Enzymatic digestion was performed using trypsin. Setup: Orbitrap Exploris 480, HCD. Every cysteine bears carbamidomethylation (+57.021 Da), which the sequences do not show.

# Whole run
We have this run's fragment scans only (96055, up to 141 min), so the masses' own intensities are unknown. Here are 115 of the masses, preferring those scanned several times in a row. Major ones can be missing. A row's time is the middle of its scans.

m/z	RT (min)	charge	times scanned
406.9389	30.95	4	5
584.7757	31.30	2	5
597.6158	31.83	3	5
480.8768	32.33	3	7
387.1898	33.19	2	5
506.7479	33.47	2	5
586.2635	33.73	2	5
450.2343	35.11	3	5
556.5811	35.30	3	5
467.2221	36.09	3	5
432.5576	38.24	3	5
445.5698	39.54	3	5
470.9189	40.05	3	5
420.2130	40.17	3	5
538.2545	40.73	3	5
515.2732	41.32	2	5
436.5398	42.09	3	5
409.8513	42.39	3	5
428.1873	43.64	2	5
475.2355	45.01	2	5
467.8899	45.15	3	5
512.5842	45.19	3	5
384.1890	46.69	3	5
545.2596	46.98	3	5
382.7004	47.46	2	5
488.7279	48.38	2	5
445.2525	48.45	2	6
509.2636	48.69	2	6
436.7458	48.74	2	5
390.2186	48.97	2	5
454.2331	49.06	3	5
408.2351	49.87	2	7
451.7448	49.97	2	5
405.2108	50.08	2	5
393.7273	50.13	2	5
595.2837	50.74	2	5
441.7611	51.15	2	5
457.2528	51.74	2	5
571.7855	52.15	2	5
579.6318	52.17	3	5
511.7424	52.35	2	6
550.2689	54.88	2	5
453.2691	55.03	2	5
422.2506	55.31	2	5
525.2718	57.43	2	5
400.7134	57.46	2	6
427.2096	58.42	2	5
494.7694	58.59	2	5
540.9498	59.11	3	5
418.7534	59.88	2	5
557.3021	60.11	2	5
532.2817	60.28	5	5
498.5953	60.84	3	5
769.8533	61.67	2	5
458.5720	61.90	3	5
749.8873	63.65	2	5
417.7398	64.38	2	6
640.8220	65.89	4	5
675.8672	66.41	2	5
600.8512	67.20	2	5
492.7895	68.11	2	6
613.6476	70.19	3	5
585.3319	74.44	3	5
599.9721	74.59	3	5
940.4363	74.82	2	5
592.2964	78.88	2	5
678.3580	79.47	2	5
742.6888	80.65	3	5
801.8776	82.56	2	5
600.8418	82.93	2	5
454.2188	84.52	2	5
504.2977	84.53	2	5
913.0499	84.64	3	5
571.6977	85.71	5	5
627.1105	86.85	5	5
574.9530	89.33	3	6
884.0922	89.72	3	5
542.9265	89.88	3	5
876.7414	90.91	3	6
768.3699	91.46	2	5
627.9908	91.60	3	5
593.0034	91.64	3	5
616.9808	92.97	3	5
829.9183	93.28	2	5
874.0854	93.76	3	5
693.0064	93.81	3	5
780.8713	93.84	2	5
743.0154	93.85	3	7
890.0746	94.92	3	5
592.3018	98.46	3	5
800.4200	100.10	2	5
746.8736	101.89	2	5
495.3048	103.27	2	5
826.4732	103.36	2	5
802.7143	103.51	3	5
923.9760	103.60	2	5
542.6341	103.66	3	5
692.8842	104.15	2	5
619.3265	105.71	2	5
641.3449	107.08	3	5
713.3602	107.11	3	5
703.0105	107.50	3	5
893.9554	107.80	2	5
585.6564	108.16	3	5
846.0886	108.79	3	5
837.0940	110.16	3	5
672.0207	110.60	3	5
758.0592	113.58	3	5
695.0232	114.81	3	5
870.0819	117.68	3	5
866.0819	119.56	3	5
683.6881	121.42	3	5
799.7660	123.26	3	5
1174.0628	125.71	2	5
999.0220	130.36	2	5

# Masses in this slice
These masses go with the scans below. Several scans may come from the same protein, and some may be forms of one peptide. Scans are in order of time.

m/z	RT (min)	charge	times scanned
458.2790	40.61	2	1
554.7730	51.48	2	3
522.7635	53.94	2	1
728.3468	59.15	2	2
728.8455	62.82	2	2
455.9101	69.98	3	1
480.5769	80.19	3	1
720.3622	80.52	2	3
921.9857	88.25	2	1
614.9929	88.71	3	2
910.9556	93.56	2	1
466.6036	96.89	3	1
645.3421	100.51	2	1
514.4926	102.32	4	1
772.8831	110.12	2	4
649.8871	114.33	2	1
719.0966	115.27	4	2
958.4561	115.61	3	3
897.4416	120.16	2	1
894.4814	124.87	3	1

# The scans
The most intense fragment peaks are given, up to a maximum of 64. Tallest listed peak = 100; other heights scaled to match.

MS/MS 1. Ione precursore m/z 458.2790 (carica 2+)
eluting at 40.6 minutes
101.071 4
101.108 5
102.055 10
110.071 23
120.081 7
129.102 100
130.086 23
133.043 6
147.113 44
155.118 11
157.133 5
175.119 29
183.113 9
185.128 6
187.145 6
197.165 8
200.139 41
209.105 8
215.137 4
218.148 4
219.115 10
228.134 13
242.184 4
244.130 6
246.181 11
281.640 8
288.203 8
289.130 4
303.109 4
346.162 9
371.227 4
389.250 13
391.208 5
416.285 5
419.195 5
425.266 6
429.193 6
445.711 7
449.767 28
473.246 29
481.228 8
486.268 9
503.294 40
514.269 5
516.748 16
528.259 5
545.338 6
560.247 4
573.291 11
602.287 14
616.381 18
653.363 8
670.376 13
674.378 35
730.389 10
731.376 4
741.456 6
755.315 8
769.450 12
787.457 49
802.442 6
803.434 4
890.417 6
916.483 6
Fragment matches:
- 147.113: y1
- 246.181: y2
- 416.285: y4
- 545.338: y5
- 674.378: y6
- 787.457: y7
- 242.184: b2
- 371.227: b3
- 670.376: b6
- 769.450: b7
- 129.102: y1-H2O
- 130.086: y1-NH3
- 653.363: b6-NH3
- 101.108: a1
- 741.456: a7
- 449.767: parent-NH3++
- 102.055: immonium E
Assignment: KLEEGLVK - 99%
Source protein: Acr/RND family transmembrane transporter (RL4223, Q1MBH1, Rhizobium johnstonii)
Likely also present: M(+15.99)VAHNGEINTLR (3+), giving y1 175.119, y2 288.203, y3 389.250, y4 503.294, y5 616.381, b7 755.315, y7 802.442, y8 916.483

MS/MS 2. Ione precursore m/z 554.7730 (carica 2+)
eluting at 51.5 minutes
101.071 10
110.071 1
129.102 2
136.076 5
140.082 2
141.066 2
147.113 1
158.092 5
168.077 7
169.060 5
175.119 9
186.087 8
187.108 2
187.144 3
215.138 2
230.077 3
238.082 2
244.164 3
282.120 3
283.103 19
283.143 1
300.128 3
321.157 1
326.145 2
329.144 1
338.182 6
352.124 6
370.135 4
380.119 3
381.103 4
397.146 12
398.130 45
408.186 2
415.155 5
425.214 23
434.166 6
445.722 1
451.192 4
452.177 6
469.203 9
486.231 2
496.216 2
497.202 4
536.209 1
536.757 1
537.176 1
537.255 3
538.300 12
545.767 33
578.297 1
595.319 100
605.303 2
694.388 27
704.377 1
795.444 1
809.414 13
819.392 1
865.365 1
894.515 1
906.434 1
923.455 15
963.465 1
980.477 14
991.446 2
Fragment matches:
- 175.119: y1
- 338.182: y2
- 425.214: y3
- 538.300: y4
- 595.319: y5
- 694.388: y6
- 809.414: y7
- 923.455: y8
- 980.477: y9
- 186.087: b2
- 300.128: b3
- 415.155: b4
- 321.157: y2-NH3
- 408.186: y3-NH3
- 578.297: y5-NH3
- 906.434: y8-NH3
- 168.077: b2-H2O
- 169.060: b2-NH3
- 282.120: b3-H2O
- 283.103: b3-NH3
- 397.146: b4-H2O
- 398.130: b4-NH3
- 496.216: b5-H2O
- 497.202: b5-NH3
- 101.071: a1
- 158.092: a2
- 545.767: parent-H2O++
- 230.077: internal-ND
- 329.144: internal-NDV
- 136.076: immonium Y
Assignment: QGNDVGLSYR - 99%
Source protein: Peptide methionine sulfoxide reductase MsrA (msrA, Q1M943, Rhizobium johnstonii)

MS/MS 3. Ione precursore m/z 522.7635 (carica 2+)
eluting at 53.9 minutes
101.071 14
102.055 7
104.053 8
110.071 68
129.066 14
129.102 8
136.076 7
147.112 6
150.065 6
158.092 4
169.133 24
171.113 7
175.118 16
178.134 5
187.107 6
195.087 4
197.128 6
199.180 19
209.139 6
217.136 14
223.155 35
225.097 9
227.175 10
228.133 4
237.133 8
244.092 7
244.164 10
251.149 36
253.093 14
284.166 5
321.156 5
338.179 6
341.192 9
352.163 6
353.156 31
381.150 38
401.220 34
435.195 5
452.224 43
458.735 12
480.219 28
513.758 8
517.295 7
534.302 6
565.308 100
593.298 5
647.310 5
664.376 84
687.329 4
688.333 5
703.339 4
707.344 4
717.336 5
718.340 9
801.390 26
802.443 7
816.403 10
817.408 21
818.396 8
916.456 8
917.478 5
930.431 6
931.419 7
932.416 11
Fragment matches:
- 175.118: y1
- 916.456: y8
- 458.735: y8++
- 353.156: b3
- 452.224: b4
- 158.092: y1-NH3
- 338.179: y6-NH3++
- 435.195: b4-NH3
- 101.071: a1
- 513.758: parent-H2O++
- 104.053: immonium M
- 110.071: immonium H
Assignment: QSHVGTLM(+15.99)R - 30%; alternatively YSDILNYR at M+1 - 10%
Source protein: Thioredoxin domain-containing protein (CUJ84_pRLN3000244, A0A2K9ZH53, Rhizobium leguminosarum), if the peptide is right

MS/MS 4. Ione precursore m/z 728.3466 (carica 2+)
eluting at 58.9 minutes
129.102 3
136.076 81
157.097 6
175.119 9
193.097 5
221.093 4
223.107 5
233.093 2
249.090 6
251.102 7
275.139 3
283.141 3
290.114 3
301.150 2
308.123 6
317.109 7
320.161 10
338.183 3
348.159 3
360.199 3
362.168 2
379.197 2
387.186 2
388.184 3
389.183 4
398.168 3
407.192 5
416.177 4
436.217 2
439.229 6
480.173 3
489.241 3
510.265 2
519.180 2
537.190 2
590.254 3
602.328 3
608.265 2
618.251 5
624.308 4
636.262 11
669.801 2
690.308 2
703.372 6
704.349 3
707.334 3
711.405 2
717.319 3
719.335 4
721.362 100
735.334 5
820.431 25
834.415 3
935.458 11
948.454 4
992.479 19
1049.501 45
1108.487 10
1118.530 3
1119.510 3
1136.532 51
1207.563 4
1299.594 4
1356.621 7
Fragment matches:
- 175.119: y1
- 338.183: y2
- 439.229: y3
- 510.265: y4
- 624.308: y5
- 721.362: y6
- 820.431: y7
- 935.458: y8
- 992.479: y9
- 1049.501: y10
- 1136.532: y11
- 1299.594: y12
- 1356.621: y13
- 157.097: b2
- 320.161: b3
- 407.192: b4
- 636.262: b7
- 735.334: b8
- 1119.510: y11-NH3
- 669.801: y13-H2O++
- 389.183: b4-H2O
- 618.251: b7-H2O
- 717.319: b8-H2O
- 129.102: a2
- 379.197: a4
- 608.265: a7
- 707.334: a8
- 719.335: parent-H2O++
- 193.097: internal-GY-CO
- 221.093: internal-GY
- 223.107: internal-YS-CO
- 233.093: internal-YS-H2O
- 251.102: internal-YS
- 283.141: internal-PNA
- 290.114: internal-GYS-H2O
- 308.123: internal-GYS
- 317.109: internal-SGGD
- 136.076: immonium Y
Assignment: VGYSGGDVPNATYR - 99%
Source protein: Peptide methionine sulfoxide reductase MsrA (msrA, Q1M943, Rhizobium johnstonii)
Likely also present: M(+15.99)TVCNMTIEGGAR (2+), giving b2 249.090, b3 348.159, y4 360.199, y5 489.241, y6 602.328, y7 703.372, y8 834.415, y9 948.454, y10 1108.487, y11 1207.563

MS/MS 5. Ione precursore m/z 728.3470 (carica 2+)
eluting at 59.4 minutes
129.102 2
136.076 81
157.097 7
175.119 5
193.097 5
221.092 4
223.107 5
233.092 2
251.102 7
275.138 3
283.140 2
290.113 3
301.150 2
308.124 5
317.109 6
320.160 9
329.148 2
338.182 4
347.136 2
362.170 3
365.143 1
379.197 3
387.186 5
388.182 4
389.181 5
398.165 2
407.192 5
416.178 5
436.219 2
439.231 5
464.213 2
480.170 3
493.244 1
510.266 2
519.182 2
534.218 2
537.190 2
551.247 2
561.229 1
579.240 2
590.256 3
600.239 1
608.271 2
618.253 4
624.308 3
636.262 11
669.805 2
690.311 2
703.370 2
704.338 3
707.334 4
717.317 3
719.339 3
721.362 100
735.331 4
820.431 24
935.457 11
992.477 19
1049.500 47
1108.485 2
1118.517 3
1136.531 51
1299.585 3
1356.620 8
Same precursor as scan 4 and at about the same time. Recurring here: that scan's y6, y7, y8, y9, y10, y11, y12 and y13.
Fragment matches:
- 175.119: y1
- 338.182: y2
- 439.231: y3
- 510.266: y4
- 624.308: y5
- 721.362: y6
- 820.431: y7
- 935.457: y8
- 992.477: y9
- 1049.500: y10
- 1136.531: y11
- 1299.585: y12
- 1356.620: y13
- 157.097: b2
- 320.160: b3
- 407.192: b4
- 464.213: b5
- 636.262: b7
- 735.331: b8
- 1118.517: b12
- 493.244: y4-NH3
- 704.338: y6-NH3
- 669.805: y13-H2O++
- 389.181: b4-H2O
- 618.253: b7-H2O
- 717.317: b8-H2O
- 129.102: a2
- 379.197: a4
- 436.219: a5
- 608.271: a7
- 707.334: a8
- 719.339: parent-H2O++
- 193.097: internal-GY-CO
- 221.092: internal-GY
- 223.107: internal-YS-CO
- 233.092: internal-YS-H2O
- 251.102: internal-YS
- 283.140: internal-PNA
- 290.113: internal-GYS-H2O
- 308.124: internal-GYS
- 317.109: internal-SGGD
- 365.143: internal-GYSG
- 136.076: immonium Y
Assignment: VGYSGGDVPNATYR - 99%
Source protein: Peptide methionine sulfoxide reductase MsrA (msrA, Q1M943, Rhizobium johnstonii)

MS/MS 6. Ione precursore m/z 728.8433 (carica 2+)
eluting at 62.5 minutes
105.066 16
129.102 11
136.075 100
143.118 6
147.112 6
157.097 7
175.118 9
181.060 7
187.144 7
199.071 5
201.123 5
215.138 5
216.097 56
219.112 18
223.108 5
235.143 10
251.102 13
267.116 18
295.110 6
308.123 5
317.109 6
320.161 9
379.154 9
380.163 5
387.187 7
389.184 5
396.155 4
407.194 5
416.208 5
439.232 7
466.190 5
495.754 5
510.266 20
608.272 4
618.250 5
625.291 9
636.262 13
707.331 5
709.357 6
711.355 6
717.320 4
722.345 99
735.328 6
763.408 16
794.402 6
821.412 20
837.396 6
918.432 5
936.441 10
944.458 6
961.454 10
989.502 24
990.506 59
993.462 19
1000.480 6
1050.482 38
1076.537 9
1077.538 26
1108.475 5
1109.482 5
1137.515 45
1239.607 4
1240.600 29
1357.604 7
Compared with scan 5, the neutral mass is about 0.99 Da heavier. The peaks in common include that scan's b2, b3, b4, b7, b8, y1, y3 and y4. Moved by the same mass: that scan's y5 to 625.291, y6 to 722.345, y7 to 821.412, y8 to 936.441, y9 to 993.462.
Fragment matches:
- 175.118: y1
- 439.232: y3
- 510.266: y4
- 625.291: y5
- 722.345: y6
- 821.412: y7
- 936.441: y8
- 993.462: y9
- 1050.482: y10
- 1137.515: y11
- 1357.604: y13
- 157.097: b2
- 320.161: b3
- 407.194: b4
- 636.262: b7
- 735.328: b8
- 608.272: y5-NH3
- 918.432: y8-H2O
- 389.184: b4-H2O
- 618.250: b7-H2O
- 717.320: b8-H2O
- 129.102: a2
- 707.331: a8
- 223.108: internal-YS-CO
- 251.102: internal-YS
- 308.123: internal-GYS
- 317.109: internal-SGGD
- 136.075: immonium Y
Assignment: VGYSGGDVPN(+0.98)ATYR - 99%
Source protein: Peptide methionine sulfoxide reductase MsrA (msrA, Q1M943, Rhizobium johnstonii)

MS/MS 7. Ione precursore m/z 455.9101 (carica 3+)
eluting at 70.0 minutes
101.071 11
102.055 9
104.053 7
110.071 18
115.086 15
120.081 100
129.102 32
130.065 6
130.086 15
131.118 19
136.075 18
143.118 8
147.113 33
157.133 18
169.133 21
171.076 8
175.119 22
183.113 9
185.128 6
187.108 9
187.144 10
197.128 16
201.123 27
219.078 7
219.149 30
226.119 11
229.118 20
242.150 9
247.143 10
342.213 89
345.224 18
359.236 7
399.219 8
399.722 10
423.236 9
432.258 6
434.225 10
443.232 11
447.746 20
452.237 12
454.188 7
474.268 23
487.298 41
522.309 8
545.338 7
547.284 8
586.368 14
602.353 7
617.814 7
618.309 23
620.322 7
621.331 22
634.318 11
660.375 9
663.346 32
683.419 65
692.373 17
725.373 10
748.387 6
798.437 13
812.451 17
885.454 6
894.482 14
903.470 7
Fragment matches:
- 147.113: y1
- 432.258: y3
- 547.284: y4
- 660.375: y5
- 399.219: y6++
- 894.482: y7
- 447.746: y7++
- 242.150: b2
- 129.102: y1-H2O
- 130.086: y1-NH3
- 617.814: y10-H2O++
- 618.309: y10-NH3++
- 101.071: immonium Q
- 102.055: immonium E
- 110.071: immonium H
Assignment: LQETPHIDWVK - 99%
Source protein: Acr/RND family transmembrane transporter (RL4223, Q1MBH1, Rhizobium johnstonii)
Likely also present: HLVHEVTSPQAFEGLR (4+), giving y1 175.119, y3 345.224, y4 474.268, y5 621.331, y6 692.373, b8 903.470

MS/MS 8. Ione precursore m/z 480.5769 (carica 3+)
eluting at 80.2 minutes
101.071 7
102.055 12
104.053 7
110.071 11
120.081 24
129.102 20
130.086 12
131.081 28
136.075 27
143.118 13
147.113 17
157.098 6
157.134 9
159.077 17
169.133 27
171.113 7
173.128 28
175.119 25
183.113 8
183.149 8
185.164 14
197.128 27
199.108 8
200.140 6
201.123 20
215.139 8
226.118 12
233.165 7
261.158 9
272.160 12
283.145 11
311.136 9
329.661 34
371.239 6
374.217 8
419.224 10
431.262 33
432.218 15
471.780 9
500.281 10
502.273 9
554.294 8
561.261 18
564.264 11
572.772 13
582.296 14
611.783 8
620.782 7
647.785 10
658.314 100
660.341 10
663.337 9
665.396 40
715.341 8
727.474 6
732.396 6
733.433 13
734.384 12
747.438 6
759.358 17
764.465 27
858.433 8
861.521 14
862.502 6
Fragment matches:
- 175.119: y1
- 432.218: y3
- 561.261: y4
- 658.314: y5
- 329.661: y5++
- 759.358: y6
- 858.433: y7
- 159.077: b2
- 272.160: b3
- 419.224: b4
- 582.296: b5
- 663.337: b6-H2O
- 131.081: a2
- 554.294: a5
- 101.071: immonium Q
- 102.055: immonium E
- 120.081: immonium F
- 136.075: immonium Y
Assignment: SAIFYVTPEQER - 99%
Source protein: Peptide methionine sulfoxide reductase MsrA (msrA, Q1M943, Rhizobium johnstonii)

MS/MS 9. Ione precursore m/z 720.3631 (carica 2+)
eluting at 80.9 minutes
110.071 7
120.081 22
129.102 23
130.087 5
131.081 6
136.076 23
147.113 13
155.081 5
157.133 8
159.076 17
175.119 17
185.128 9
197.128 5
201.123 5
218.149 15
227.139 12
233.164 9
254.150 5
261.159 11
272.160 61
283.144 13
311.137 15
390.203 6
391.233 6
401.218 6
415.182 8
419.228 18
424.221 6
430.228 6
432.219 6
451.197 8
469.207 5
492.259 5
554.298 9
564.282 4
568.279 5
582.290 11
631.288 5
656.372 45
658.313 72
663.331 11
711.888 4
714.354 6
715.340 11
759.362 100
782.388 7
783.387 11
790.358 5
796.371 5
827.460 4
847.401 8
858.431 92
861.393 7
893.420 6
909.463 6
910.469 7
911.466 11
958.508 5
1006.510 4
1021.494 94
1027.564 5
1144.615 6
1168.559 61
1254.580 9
Same neutral mass as scan 8, at another charge. Recurring here: scan 8's b3, b4, b5, y1, y3, y5, y6 and y7.
Fragment matches:
- 175.119: y1
- 432.219: y3
- 658.313: y5
- 759.362: y6
- 858.431: y7
- 1021.494: y8
- 1168.559: y9
- 159.076: b2
- 272.160: b3
- 419.228: b4
- 582.290: b5
- 254.150: b3-H2O
- 401.218: b4-H2O
- 564.282: b5-H2O
- 131.081: a2
- 391.233: a4
- 554.298: a5
- 157.133: internal-AI-CO
- 185.128: internal-AI
- 201.123: internal-VT
- 233.164: internal-IF-CO
- 261.159: internal-IF
- 283.144: internal-FY-CO
- 311.137: internal-FY
- 424.221: internal-IFY
- 120.081: immonium F
- 136.076: immonium Y
Assignment: SAIFYVTPEQER - 99%
Source protein: Peptide methionine sulfoxide reductase MsrA (msrA, Q1M943, Rhizobium johnstonii)

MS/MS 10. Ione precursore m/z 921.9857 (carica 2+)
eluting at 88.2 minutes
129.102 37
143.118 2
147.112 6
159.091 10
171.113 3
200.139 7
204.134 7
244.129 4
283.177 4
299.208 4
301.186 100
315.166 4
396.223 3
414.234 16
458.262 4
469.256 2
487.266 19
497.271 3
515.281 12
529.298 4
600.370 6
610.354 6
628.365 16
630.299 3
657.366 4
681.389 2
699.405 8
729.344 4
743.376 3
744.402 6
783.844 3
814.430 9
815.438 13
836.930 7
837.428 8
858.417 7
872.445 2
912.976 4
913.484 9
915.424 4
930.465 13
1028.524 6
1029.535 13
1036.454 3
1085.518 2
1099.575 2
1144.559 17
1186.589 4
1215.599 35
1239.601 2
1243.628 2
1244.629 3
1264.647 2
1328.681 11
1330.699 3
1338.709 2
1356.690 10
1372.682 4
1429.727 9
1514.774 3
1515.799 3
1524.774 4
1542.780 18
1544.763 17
Fragment matches:
- 147.112: y1
- 204.134: y2
- 301.186: y3
- 487.266: y4
- 657.366: y6
- 744.402: y7
- 815.438: y8
- 930.465: y9
- 1029.535: y10
- 1144.559: y11
- 1215.599: y12
- 1328.681: y13
- 1429.727: y14
- 1544.763: y15
- 836.930: y16++
- 872.445: y17++
- 171.113: b2
- 299.208: b3
- 414.234: b4
- 515.281: b5
- 628.365: b6
- 699.405: b7
- 814.430: b8
- 1028.524: b10
- 1186.589: b12
- 1356.690: b14
- 1542.780: b15
- 129.102: y1-H2O
- 283.177: y3-H2O
- 469.256: y4-H2O
- 396.223: b4-H2O
- 497.271: b5-H2O
- 610.354: b6-H2O
- 681.389: b7-H2O
- 1524.774: b15-H2O
- 143.118: a2
- 600.370: a6
- 1514.774: a15
- 912.976: parent-H2O++
- 200.139: internal-AK
- 244.129: internal-KD
- 315.166: internal-AKD
- 458.262: internal-KDTI
- 159.091: immonium W
- 837.428: y16++ iso1
Assignment: VAKDTIADVDASGLWPGK - 99%
Source protein: Peptide methionine sulfoxide reductase MsrA (msrA, Q1M943, Rhizobium johnstonii)

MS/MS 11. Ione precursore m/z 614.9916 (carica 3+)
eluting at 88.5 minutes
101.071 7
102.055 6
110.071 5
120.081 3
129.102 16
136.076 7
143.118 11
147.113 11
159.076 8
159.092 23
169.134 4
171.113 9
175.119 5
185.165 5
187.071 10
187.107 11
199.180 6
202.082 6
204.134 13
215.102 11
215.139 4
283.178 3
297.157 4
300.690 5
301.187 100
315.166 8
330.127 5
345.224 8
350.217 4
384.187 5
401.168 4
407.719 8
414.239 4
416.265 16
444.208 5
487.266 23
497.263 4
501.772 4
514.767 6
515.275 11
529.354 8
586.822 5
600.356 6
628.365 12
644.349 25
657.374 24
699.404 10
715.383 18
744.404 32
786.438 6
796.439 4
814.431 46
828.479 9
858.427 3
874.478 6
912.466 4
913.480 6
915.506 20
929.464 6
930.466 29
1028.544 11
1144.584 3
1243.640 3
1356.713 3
Same neutral mass as scan 10, in a different charge state and at about the same time. Shared peaks include that scan's y1, y2, y3, y4, y6, y7, y9 and y11.
Fragment matches:
- 147.113: y1
- 204.134: y2
- 301.187: y3
- 487.266: y4
- 600.356: y5
- 657.374: y6
- 744.404: y7
- 930.466: y9
- 1144.584: y11
- 715.383: y14++
- 171.113: b2
- 414.239: b4
- 515.275: b5
- 628.365: b6
- 699.404: b7
- 814.431: b8
- 407.719: b8++
- 1028.544: b10
- 514.767: b10++
- 1356.713: b14
- 129.102: y1-H2O
- 187.107: y2-NH3
- 283.178: y3-H2O
- 912.466: y9-H2O
- 497.263: b5-H2O
- 143.118: a2
- 786.438: a8
- 159.076: internal-AS
- 187.071: internal-AD
- 215.102: internal-DV
- 215.139: internal-TI
- 315.166: internal-AKD
- 330.127: internal-DVD
- 401.168: internal-ADVD
- 159.092: immonium W
Assignment: VAKDTIADVDASGLWPGK - 99%
Source protein: Peptide methionine sulfoxide reductase MsrA (msrA, Q1M943, Rhizobium johnstonii)
Likely also present: VIHVLTHDSIGVGEDGPTHQPVEQLAGLR (5+), giving y1 175.119, y3 345.224, b3 350.217, y4 416.265, b8 915.506

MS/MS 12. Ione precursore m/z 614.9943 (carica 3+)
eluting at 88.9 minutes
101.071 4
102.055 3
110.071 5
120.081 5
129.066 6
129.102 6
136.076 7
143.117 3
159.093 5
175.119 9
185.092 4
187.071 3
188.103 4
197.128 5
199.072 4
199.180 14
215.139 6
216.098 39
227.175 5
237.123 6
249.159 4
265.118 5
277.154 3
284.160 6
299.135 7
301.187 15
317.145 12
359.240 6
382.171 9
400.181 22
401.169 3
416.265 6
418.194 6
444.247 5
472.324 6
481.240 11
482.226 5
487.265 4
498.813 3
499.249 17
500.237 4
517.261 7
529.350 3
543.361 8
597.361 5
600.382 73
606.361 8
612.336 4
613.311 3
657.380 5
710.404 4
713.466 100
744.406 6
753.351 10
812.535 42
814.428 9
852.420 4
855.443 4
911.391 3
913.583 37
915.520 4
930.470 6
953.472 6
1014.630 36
The same neutral mass as scan 10, at another charge. Recurring here: scan 10's b8, y3, y4, y6, y7 and y9.
Fragment matches:
- 301.187: y3
- 487.265: y4
- 657.380: y6
- 744.406: y7
- 930.470: y9
- 814.428: b8
- 129.102: y1-H2O
- 284.160: y3-NH3
- 613.311: b13-H2O++
- 143.117: a2
- 159.093: immonium W
Assignment: VAKDTIADVDASGLWPGK - 90%
Source protein: Peptide methionine sulfoxide reductase MsrA (msrA, Q1M943, Rhizobium johnstonii)
Likely also present: TNTTVIGALALR (2+), giving y1 175.119, b2 216.098, b3 317.145, y3 359.240, b4 418.194, y4 472.324, b5 517.261, y5 543.361, y6 600.382, y7 713.466, y8 812.535, y9 913.583, y10 1014.630

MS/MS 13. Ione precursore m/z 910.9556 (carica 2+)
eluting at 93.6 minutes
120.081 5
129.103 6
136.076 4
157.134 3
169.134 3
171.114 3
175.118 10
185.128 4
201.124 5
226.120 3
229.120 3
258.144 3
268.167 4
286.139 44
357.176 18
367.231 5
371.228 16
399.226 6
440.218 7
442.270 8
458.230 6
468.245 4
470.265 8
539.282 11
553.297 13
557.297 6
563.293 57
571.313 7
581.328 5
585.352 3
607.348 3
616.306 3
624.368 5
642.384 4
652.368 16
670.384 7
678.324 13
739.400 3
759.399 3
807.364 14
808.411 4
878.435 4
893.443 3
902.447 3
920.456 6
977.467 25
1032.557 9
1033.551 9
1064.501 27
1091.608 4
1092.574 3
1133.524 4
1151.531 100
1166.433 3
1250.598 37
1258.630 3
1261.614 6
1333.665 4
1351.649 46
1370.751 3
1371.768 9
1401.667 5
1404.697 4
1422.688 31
Fragment matches:
- 175.118: y1
- 563.293: y4
- 678.324: y5
- 807.364: y6
- 920.456: y7
- 977.467: y8
- 1064.501: y9
- 1151.531: y10
- 1250.598: y11
- 1351.649: y12
- 1422.688: y13
- 171.114: b2
- 286.139: b3
- 399.226: b4
- 470.265: b5
- 571.313: b6
- 670.384: b7
- 1258.630: b13
- 1133.524: y10-H2O
- 1404.697: y13-H2O
- 553.297: b6-H2O
- 652.368: b7-H2O
- 739.400: b8-H2O
- 258.144: a3
- 371.228: a4
- 442.270: a5
- 642.384: a7
- 902.447: parent-NH3++
- 157.134: internal-IA-CO
- 185.128: internal-IA
- 201.124: internal-TV
- 229.120: internal-DI
- 357.176: internal-GDIA
- 136.076: immonium Y
Assignment: LGDIATVSSGLEDPYQR - 99%
Source protein: Acr/RND family transmembrane transporter (RL4223, Q1MBH1, Rhizobium johnstonii)

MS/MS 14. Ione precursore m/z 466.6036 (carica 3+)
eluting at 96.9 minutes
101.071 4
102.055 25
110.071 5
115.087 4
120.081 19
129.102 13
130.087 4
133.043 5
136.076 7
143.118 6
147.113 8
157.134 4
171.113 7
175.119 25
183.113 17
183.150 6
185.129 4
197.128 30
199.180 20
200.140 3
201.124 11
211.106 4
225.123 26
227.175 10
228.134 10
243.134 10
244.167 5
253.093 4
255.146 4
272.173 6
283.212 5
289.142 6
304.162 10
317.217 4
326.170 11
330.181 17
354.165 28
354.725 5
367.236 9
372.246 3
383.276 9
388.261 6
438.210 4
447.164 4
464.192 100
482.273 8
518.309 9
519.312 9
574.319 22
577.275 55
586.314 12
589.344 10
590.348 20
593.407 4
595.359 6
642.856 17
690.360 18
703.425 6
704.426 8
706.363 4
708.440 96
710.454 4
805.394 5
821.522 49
Fragment matches:
- 175.119: y1
- 304.162: y2
- 464.192: y3
- 577.275: y4
- 289.142: y4++
- 690.360: y5
- 805.394: y6
- 586.314: y9++
- 642.856: y10++
- 227.175: b2
- 383.276: b3
- 593.407: b5
- 708.440: b6
- 354.725: b6++
- 821.522: b7
- 447.164: y3-NH3
- 199.180: a2
- 326.170: internal-PLD
- 482.273: internal-RPLD
- 102.055: immonium E
- 133.043: immonium C(cam)
Assignment: LLRPLDLLCER - 99%
Source protein: Transmembrane protein (RL3944, Q1MC97, Rhizobium johnstonii)

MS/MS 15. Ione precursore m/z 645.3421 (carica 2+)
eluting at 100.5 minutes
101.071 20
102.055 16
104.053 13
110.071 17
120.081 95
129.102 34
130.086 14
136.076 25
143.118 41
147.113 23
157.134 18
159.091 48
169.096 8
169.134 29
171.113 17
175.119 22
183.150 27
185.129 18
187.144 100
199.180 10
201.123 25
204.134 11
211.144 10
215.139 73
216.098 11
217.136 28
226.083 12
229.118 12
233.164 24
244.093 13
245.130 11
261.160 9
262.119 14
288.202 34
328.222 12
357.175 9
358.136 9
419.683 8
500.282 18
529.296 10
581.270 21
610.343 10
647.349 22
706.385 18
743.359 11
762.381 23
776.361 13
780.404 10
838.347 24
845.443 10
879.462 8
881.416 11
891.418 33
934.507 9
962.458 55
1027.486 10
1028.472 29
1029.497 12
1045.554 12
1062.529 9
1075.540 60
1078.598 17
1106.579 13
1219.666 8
Fragment matches:
- 175.119: y1
- 288.202: y2
- 500.282: y4
- 647.349: y5
- 762.381: y6
- 891.418: y7
- 962.458: y8
- 1075.540: y9
- 215.139: b2
- 328.222: b3
- 187.144: a2
- 102.055: immonium E
- 120.081: immonium F
Assignment: TILAEDFPDIR - 99%
Source protein: Acr/RND family transmembrane transporter (RL4223, Q1MBH1, Rhizobium johnstonii)

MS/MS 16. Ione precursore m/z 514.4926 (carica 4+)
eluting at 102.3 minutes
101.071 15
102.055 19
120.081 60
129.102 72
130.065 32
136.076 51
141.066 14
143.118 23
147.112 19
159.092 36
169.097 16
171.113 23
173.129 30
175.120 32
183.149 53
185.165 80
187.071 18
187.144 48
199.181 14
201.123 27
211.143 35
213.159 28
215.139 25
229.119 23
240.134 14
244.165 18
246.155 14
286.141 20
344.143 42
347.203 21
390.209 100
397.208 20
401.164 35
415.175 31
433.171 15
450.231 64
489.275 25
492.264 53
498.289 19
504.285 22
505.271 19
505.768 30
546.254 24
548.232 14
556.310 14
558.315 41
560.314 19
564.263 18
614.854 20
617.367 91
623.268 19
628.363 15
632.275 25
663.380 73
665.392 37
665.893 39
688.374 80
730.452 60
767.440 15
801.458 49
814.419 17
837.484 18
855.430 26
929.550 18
Fragment matches: nothing assigned
Assignment: unidentified
A peptide near this m/z would explain some peaks: FKEVILPLADKLGAAVGASR (4+), giving y1 175.120, y4 390.209, y5 489.275, b4 504.285, y6 560.314, b5 617.367, y8 688.374, b6 730.452, y9 801.458, y10 929.550

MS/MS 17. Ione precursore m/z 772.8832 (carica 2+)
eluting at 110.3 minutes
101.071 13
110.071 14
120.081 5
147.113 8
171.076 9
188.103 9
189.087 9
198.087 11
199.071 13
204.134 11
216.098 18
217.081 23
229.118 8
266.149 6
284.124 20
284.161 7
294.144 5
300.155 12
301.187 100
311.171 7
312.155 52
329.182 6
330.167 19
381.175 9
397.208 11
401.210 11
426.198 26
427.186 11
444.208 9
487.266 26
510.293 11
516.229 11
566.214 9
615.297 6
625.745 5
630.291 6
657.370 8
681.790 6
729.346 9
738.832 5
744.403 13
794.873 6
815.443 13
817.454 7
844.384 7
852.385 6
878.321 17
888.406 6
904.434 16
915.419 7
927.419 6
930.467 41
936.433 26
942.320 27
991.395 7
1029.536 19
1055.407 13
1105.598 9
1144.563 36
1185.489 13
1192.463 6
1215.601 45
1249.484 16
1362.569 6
Against scan 11, the neutral mass is about 298.20 Da lighter. Recurring here: that scan's y1, y2, y3, y4, y6, y7, y9 and y11. Shifted by that mass: scan 11's b6 to 330.167 (b3 here), b8 to 516.229 (b5 here).
Fragment matches:
- 147.113: y1
- 204.134: y2
- 301.187: y3
- 487.266: y4
- 657.370: y6
- 744.403: y7
- 815.443: y8
- 930.467: y9
- 1029.536: y10
- 1144.563: y11
- 1215.601: y12
- 217.081: b2
- 330.167: b3
- 516.229: b5
- 615.297: b6
- 284.161: y3-NH3
- 199.071: b2-H2O
- 312.155: b3-H2O
- 189.087: a2
- 300.155: internal-IAD
Assignment: DTIADVDASGLWPGK - 99%
Source protein: Peptide methionine sulfoxide reductase MsrA (msrA, Q1M943, Rhizobium johnstonii)
Likely also present: QSLDPADLLIGHIGGM(+15.99)DCCAR (3+), giving b2 216.098, b3 329.182, b4 444.208, y4 566.214, y8 942.320, y9 1055.407, y10 1192.463, y11 1249.484, y12 1362.569

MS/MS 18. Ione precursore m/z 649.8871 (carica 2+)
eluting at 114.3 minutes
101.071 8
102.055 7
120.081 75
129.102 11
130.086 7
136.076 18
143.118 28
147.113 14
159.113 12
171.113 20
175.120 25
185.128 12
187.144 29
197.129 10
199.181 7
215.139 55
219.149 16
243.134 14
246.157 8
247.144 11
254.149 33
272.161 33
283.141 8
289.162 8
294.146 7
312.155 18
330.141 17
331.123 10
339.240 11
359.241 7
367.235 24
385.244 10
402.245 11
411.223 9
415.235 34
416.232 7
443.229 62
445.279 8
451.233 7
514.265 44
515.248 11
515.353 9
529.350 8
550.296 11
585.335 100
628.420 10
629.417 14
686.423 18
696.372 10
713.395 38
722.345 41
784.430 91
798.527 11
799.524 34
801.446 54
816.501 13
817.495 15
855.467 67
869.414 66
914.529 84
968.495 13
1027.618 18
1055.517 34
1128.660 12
Fragment matches:
- 147.113: y1
- 445.279: y4
- 686.423: y6
- 801.446: y7
- 914.529: y8
- 1027.618: y9
- 1128.660: y10
- 171.113: b2
- 272.161: b3
- 385.244: b4
- 129.102: y1-H2O
- 130.086: y1-NH3
- 254.149: b3-H2O
- 367.235: b4-H2O
- 143.118: a2
- 101.071: immonium Q
Assignment: GLTILDLQNAIK - 99%
Source protein: Acr/RND family transmembrane transporter (RL4223, Q1MBH1, Rhizobium johnstonii)
Likely also present: ELSVFGDVFER (2+), giving y1 175.120, b2 243.134, y3 451.233, y4 550.296, y6 722.345, y7 869.414, y9 1055.517

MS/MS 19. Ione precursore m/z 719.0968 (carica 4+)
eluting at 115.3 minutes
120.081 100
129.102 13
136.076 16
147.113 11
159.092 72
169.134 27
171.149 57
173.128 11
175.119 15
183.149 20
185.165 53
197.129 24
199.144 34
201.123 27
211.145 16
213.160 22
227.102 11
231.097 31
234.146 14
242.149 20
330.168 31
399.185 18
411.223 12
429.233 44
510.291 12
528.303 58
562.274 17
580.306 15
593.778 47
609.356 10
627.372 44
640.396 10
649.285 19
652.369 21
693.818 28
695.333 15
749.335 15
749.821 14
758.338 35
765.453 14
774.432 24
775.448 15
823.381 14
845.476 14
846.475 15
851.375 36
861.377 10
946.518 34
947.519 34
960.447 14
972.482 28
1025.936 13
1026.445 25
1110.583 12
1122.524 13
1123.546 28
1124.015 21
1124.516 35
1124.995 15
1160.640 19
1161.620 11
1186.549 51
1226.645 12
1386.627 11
Fragment matches:
- 175.119: y1
- 580.306: y4
- 695.333: y5
- 960.447: y7
- 1186.549: y9
- 593.778: y9++
- 1386.627: y11
- 693.818: y11++
- 758.338: y12++
- 851.375: y13++
- 1025.936: y16++
- 199.144: b2
- 429.233: b4
- 528.303: b5
- 627.372: b6
- 749.335: y12-H2O++
- 749.821: y12-NH3++
- 411.223: b4-H2O
- 510.291: b5-H2O
- 609.356: b6-H2O
- 171.149: a2
- 169.134: internal-VP-CO
- 173.128: internal-VT-CO
- 197.129: internal-VP
- 201.123: internal-VT
- 227.102: internal-EP
- 231.097: internal-TE
- 330.168: internal-VTE
- 399.185: internal-PVSD
- 120.081: immonium F
- 136.076: immonium Y
- 159.092: immonium W
- 1026.445: y16++ iso1
Assignment: VVTEVVPVSDFWEAEPEHQDYLER - 99%
Source protein: Peptide methionine sulfoxide reductase MsrA (msrA, Q1M943, Rhizobium johnstonii)

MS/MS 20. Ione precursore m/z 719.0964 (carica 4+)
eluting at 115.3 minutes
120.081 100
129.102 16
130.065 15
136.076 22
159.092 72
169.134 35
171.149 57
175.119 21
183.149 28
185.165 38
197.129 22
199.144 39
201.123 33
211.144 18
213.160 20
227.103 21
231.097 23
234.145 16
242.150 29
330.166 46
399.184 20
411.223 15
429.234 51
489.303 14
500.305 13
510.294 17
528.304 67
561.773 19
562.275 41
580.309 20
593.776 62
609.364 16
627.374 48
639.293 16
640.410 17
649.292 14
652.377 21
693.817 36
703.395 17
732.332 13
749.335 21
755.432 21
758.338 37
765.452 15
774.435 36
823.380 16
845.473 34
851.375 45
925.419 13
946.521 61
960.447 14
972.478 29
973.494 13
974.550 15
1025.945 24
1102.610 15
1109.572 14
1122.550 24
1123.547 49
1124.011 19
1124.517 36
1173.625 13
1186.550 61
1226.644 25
The same precursor as scan 19 and at about the same time. Recurring here: that scan's y4, y7, y9, y9++, y11++, y12++, y13++ and y16++.
Fragment matches:
- 175.119: y1
- 580.309: y4
- 960.447: y7
- 1186.550: y9
- 593.776: y9++
- 693.817: y11++
- 758.338: y12++
- 851.375: y13++
- 1025.945: y16++
- 1124.011: y18++
- 199.144: b2
- 429.234: b4
- 528.304: b5
- 627.374: b6
- 649.292: y10-H2O++
- 749.335: y12-H2O++
- 411.223: b4-H2O
- 510.294: b5-H2O
- 609.364: b6-H2O
- 171.149: a2
- 500.305: a5
- 169.134: internal-VP-CO
- 197.129: internal-VP
- 201.123: internal-VT
- 227.103: internal-EP
- 231.097: internal-TE
- 330.166: internal-VTE
- 399.184: internal-PVSD
- 732.332: internal-PVSDFW
- 120.081: immonium F
- 136.076: immonium Y
- 159.092: immonium W
- 1124.517: y18++ iso1
Assignment: VVTEVVPVSDFWEAEPEHQDYLER - 99%
Source protein: Peptide methionine sulfoxide reductase MsrA (msrA, Q1M943, Rhizobium johnstonii)
Likely also present: IQTIAIDPEAGVTAADVAAISK (3+), giving y2 234.145, b2 242.150, y5 489.303, y7 703.395, b7 755.432, y8 774.435, y9 845.473, y10 946.521, y12 1102.610

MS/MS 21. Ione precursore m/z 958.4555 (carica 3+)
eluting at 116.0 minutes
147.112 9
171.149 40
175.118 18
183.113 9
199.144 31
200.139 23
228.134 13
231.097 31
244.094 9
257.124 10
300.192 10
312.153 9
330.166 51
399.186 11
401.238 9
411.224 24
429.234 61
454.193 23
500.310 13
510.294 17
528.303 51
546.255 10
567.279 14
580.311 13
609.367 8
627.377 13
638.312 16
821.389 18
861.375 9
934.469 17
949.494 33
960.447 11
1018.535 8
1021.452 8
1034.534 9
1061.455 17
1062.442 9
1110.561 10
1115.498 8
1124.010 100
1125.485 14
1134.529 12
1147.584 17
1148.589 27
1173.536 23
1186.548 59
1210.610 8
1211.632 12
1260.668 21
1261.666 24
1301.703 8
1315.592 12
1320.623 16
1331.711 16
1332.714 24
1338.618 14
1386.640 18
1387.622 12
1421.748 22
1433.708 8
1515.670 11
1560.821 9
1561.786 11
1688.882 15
Same neutral mass as scan 20, at another charge. The peaks in common include scan 20's b4, b5, b6, y1, y4, y7, y9 and y18++.
Fragment matches:
- 175.118: y1
- 580.311: y4
- 960.447: y7
- 1186.548: y9
- 1315.592: y10
- 1386.640: y11
- 1515.670: y12
- 1124.010: y18++
- 1173.536: y19++
- 199.144: b2
- 300.192: b3
- 429.234: b4
- 528.303: b5
- 627.377: b6
- 1115.498: y18-NH3++
- 411.224: b4-H2O
- 510.294: b5-H2O
- 171.149: a2
- 401.238: a4
- 500.310: a5
- 231.097: internal-TE
- 244.094: internal-QD
- 312.153: internal-VTE-H2O
- 330.166: internal-VTE
- 399.186: internal-PVSD
- 546.255: internal-PVSDF
Assignment: VVTEVVPVSDFWEAEPEHQDYLER - 99%
Source protein: Peptide methionine sulfoxide reductase MsrA (msrA, Q1M943, Rhizobium johnstonii)
Likely also present: QVGADLALNVLSEDTIEK (2+), giving y1 147.112, b2 228.134, y7 821.389, y8 934.469, y10 1147.584, y11 1260.668, y12 1331.711

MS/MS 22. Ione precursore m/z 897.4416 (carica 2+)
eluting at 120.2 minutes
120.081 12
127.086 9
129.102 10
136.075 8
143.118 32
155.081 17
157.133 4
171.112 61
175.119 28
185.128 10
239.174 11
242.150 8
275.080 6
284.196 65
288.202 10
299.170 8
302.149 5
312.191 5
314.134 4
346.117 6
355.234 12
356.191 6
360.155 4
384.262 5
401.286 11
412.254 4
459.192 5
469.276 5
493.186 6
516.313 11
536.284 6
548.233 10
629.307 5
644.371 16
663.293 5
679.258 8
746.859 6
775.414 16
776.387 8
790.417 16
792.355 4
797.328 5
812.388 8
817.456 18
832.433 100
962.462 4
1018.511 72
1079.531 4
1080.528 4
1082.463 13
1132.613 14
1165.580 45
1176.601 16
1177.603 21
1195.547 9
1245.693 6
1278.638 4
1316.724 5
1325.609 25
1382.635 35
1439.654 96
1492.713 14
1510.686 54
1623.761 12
Fragment matches:
- 175.119: y1
- 288.202: y2
- 401.286: y3
- 516.313: y4
- 644.371: y5
- 775.414: y6
- 832.433: y7
- 1018.511: y8
- 1165.580: y9
- 1325.609: y10
- 1382.635: y11
- 1439.654: y12
- 1510.686: y13
- 1623.761: y14
- 812.388: y14++
- 171.112: b2
- 284.196: b3
- 355.234: b4
- 412.254: b5
- 469.276: b6
- 629.307: b7
- 962.462: b9
- 384.262: y3-NH3
- 143.118: a2
- 157.133: internal-LA-CO
- 185.128: internal-LA
- 242.150: internal-LAG
- 275.080: internal-GGC
- 299.170: internal-LAGG
- 346.117: internal-AGGC
- 120.081: immonium F
Assignment: AVLAGGCFWGMQDLIR - 99%
Source protein: Peptide methionine sulfoxide reductase MsrA (msrA, Q1M943, Rhizobium johnstonii)
Likely also present: DPTYAIGTAIPFGLNSR (2+), giving b3 314.134, b5 548.233, y7 790.417, y11 1132.613, y12 1245.693, y13 1316.724

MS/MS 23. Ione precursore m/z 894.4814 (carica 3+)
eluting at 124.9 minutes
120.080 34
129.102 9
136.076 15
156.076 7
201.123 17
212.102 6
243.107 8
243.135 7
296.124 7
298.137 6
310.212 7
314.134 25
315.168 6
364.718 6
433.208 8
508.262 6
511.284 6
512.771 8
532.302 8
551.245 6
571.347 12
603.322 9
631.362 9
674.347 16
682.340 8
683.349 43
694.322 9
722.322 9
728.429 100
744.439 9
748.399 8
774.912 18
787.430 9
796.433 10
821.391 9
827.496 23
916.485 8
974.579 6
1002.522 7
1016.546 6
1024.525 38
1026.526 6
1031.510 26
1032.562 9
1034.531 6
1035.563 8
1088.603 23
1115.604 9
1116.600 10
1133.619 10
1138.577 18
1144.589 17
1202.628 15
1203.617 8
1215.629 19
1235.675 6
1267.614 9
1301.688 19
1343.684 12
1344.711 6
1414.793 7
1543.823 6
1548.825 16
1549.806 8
Fragment matches:
- 532.302: y5
- 728.429: y7
- 364.718: y7++
- 827.496: y8
- 974.579: y9
- 1088.603: y11
- 1235.675: y12
- 1548.825: y15
- 774.912: y15++
- 201.123: b2
- 571.347: b6
- 1034.531: b10
- 1133.619: b11
- 129.102: y1-H2O
- 1016.546: b10-H2O
- 1115.604: b11-H2O
- 1116.600: b11-NH3
- 296.124: internal-PTD-H2O
- 314.134: internal-PTD
- 315.168: internal-VSQ
- 511.284: internal-PVSQV
- 120.080: immonium F
- 136.076: immonium Y
Assignment: SLLSAVNSVYVPTDFGGFVPVSQVAK - 90%
Source protein: Acr/RND family transmembrane transporter (RL4223, Q1MBH1, Rhizobium johnstonii)
Likely also present: LRDFVLGGATDGVLENPMLPVLMSH (3+), giving y1 156.076, y2 243.107, y6 683.349, b6 744.439, y7 796.433, y9 1024.525, y10 1138.577, y11 1267.614, b13 1301.688

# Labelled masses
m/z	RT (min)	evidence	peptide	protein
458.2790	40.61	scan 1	KLEEGLVK	Acr/RND family transmembrane transporter (Q1MBH1)
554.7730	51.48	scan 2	QGNDVGLSYR	msrA
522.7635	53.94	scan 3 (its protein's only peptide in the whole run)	QSHVGTLM(+15.99)R (only a guess)	Thioredoxin domain-containing protein (A0A2K9ZH53), if the peptide is right (rests on one peptide)
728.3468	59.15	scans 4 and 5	VGYSGGDVPNATYR	msrA
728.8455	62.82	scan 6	VGYSGGDVPN(+0.98)ATYR	msrA
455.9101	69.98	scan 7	LQETPHIDWVK	Acr/RND family transmembrane transporter (Q1MBH1)
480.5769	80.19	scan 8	SAIFYVTPEQER	msrA
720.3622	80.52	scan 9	SAIFYVTPEQER	msrA
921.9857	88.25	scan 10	VAKDTIADVDASGLWPGK	msrA
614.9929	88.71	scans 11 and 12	VAKDTIADVDASGLWPGK	msrA
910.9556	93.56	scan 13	LGDIATVSSGLEDPYQR	Acr/RND family transmembrane transporter (Q1MBH1)
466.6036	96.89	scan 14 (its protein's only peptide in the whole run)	LLRPLDLLCER	Transmembrane protein (Q1MC97) (rests on one peptide)
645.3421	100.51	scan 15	TILAEDFPDIR	Acr/RND family transmembrane transporter (Q1MBH1)
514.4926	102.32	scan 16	unlabelled	-
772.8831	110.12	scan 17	DTIADVDASGLWPGK	msrA
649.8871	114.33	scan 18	GLTILDLQNAIK	Acr/RND family transmembrane transporter (Q1MBH1)
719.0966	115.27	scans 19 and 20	VVTEVVPVSDFWEAEPEHQDYLER	msrA
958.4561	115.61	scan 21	VVTEVVPVSDFWEAEPEHQDYLER	msrA
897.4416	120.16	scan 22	AVLAGGCFWGMQDLIR	msrA
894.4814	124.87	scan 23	SLLSAVNSVYVPTDFGGFVPVSQVAK	Acr/RND family transmembrane transporter (Q1MBH1)

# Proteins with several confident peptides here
- Scans 1, 7, 13, 15, 18 and 23: 6 peptides of Acr/RND family transmembrane transporter (RL4223, Q1MBH1, Rhizobium johnstonii). These scans cover residues 81-91, 208-219, 265-281, 422-429, 646-656 and 769-794 of its 1048 residues.
- Scans 2, 4, 5, 6, 8, 9, 10, 11, 12, 17, 19, 20, 21 and 22: 7 peptides of Peptide methionine sulfoxide reductase MsrA (msrA, Q1M943, Rhizobium johnstonii). These scans cover residues 6-21, 31-44 and 83-146 of its 169 residues.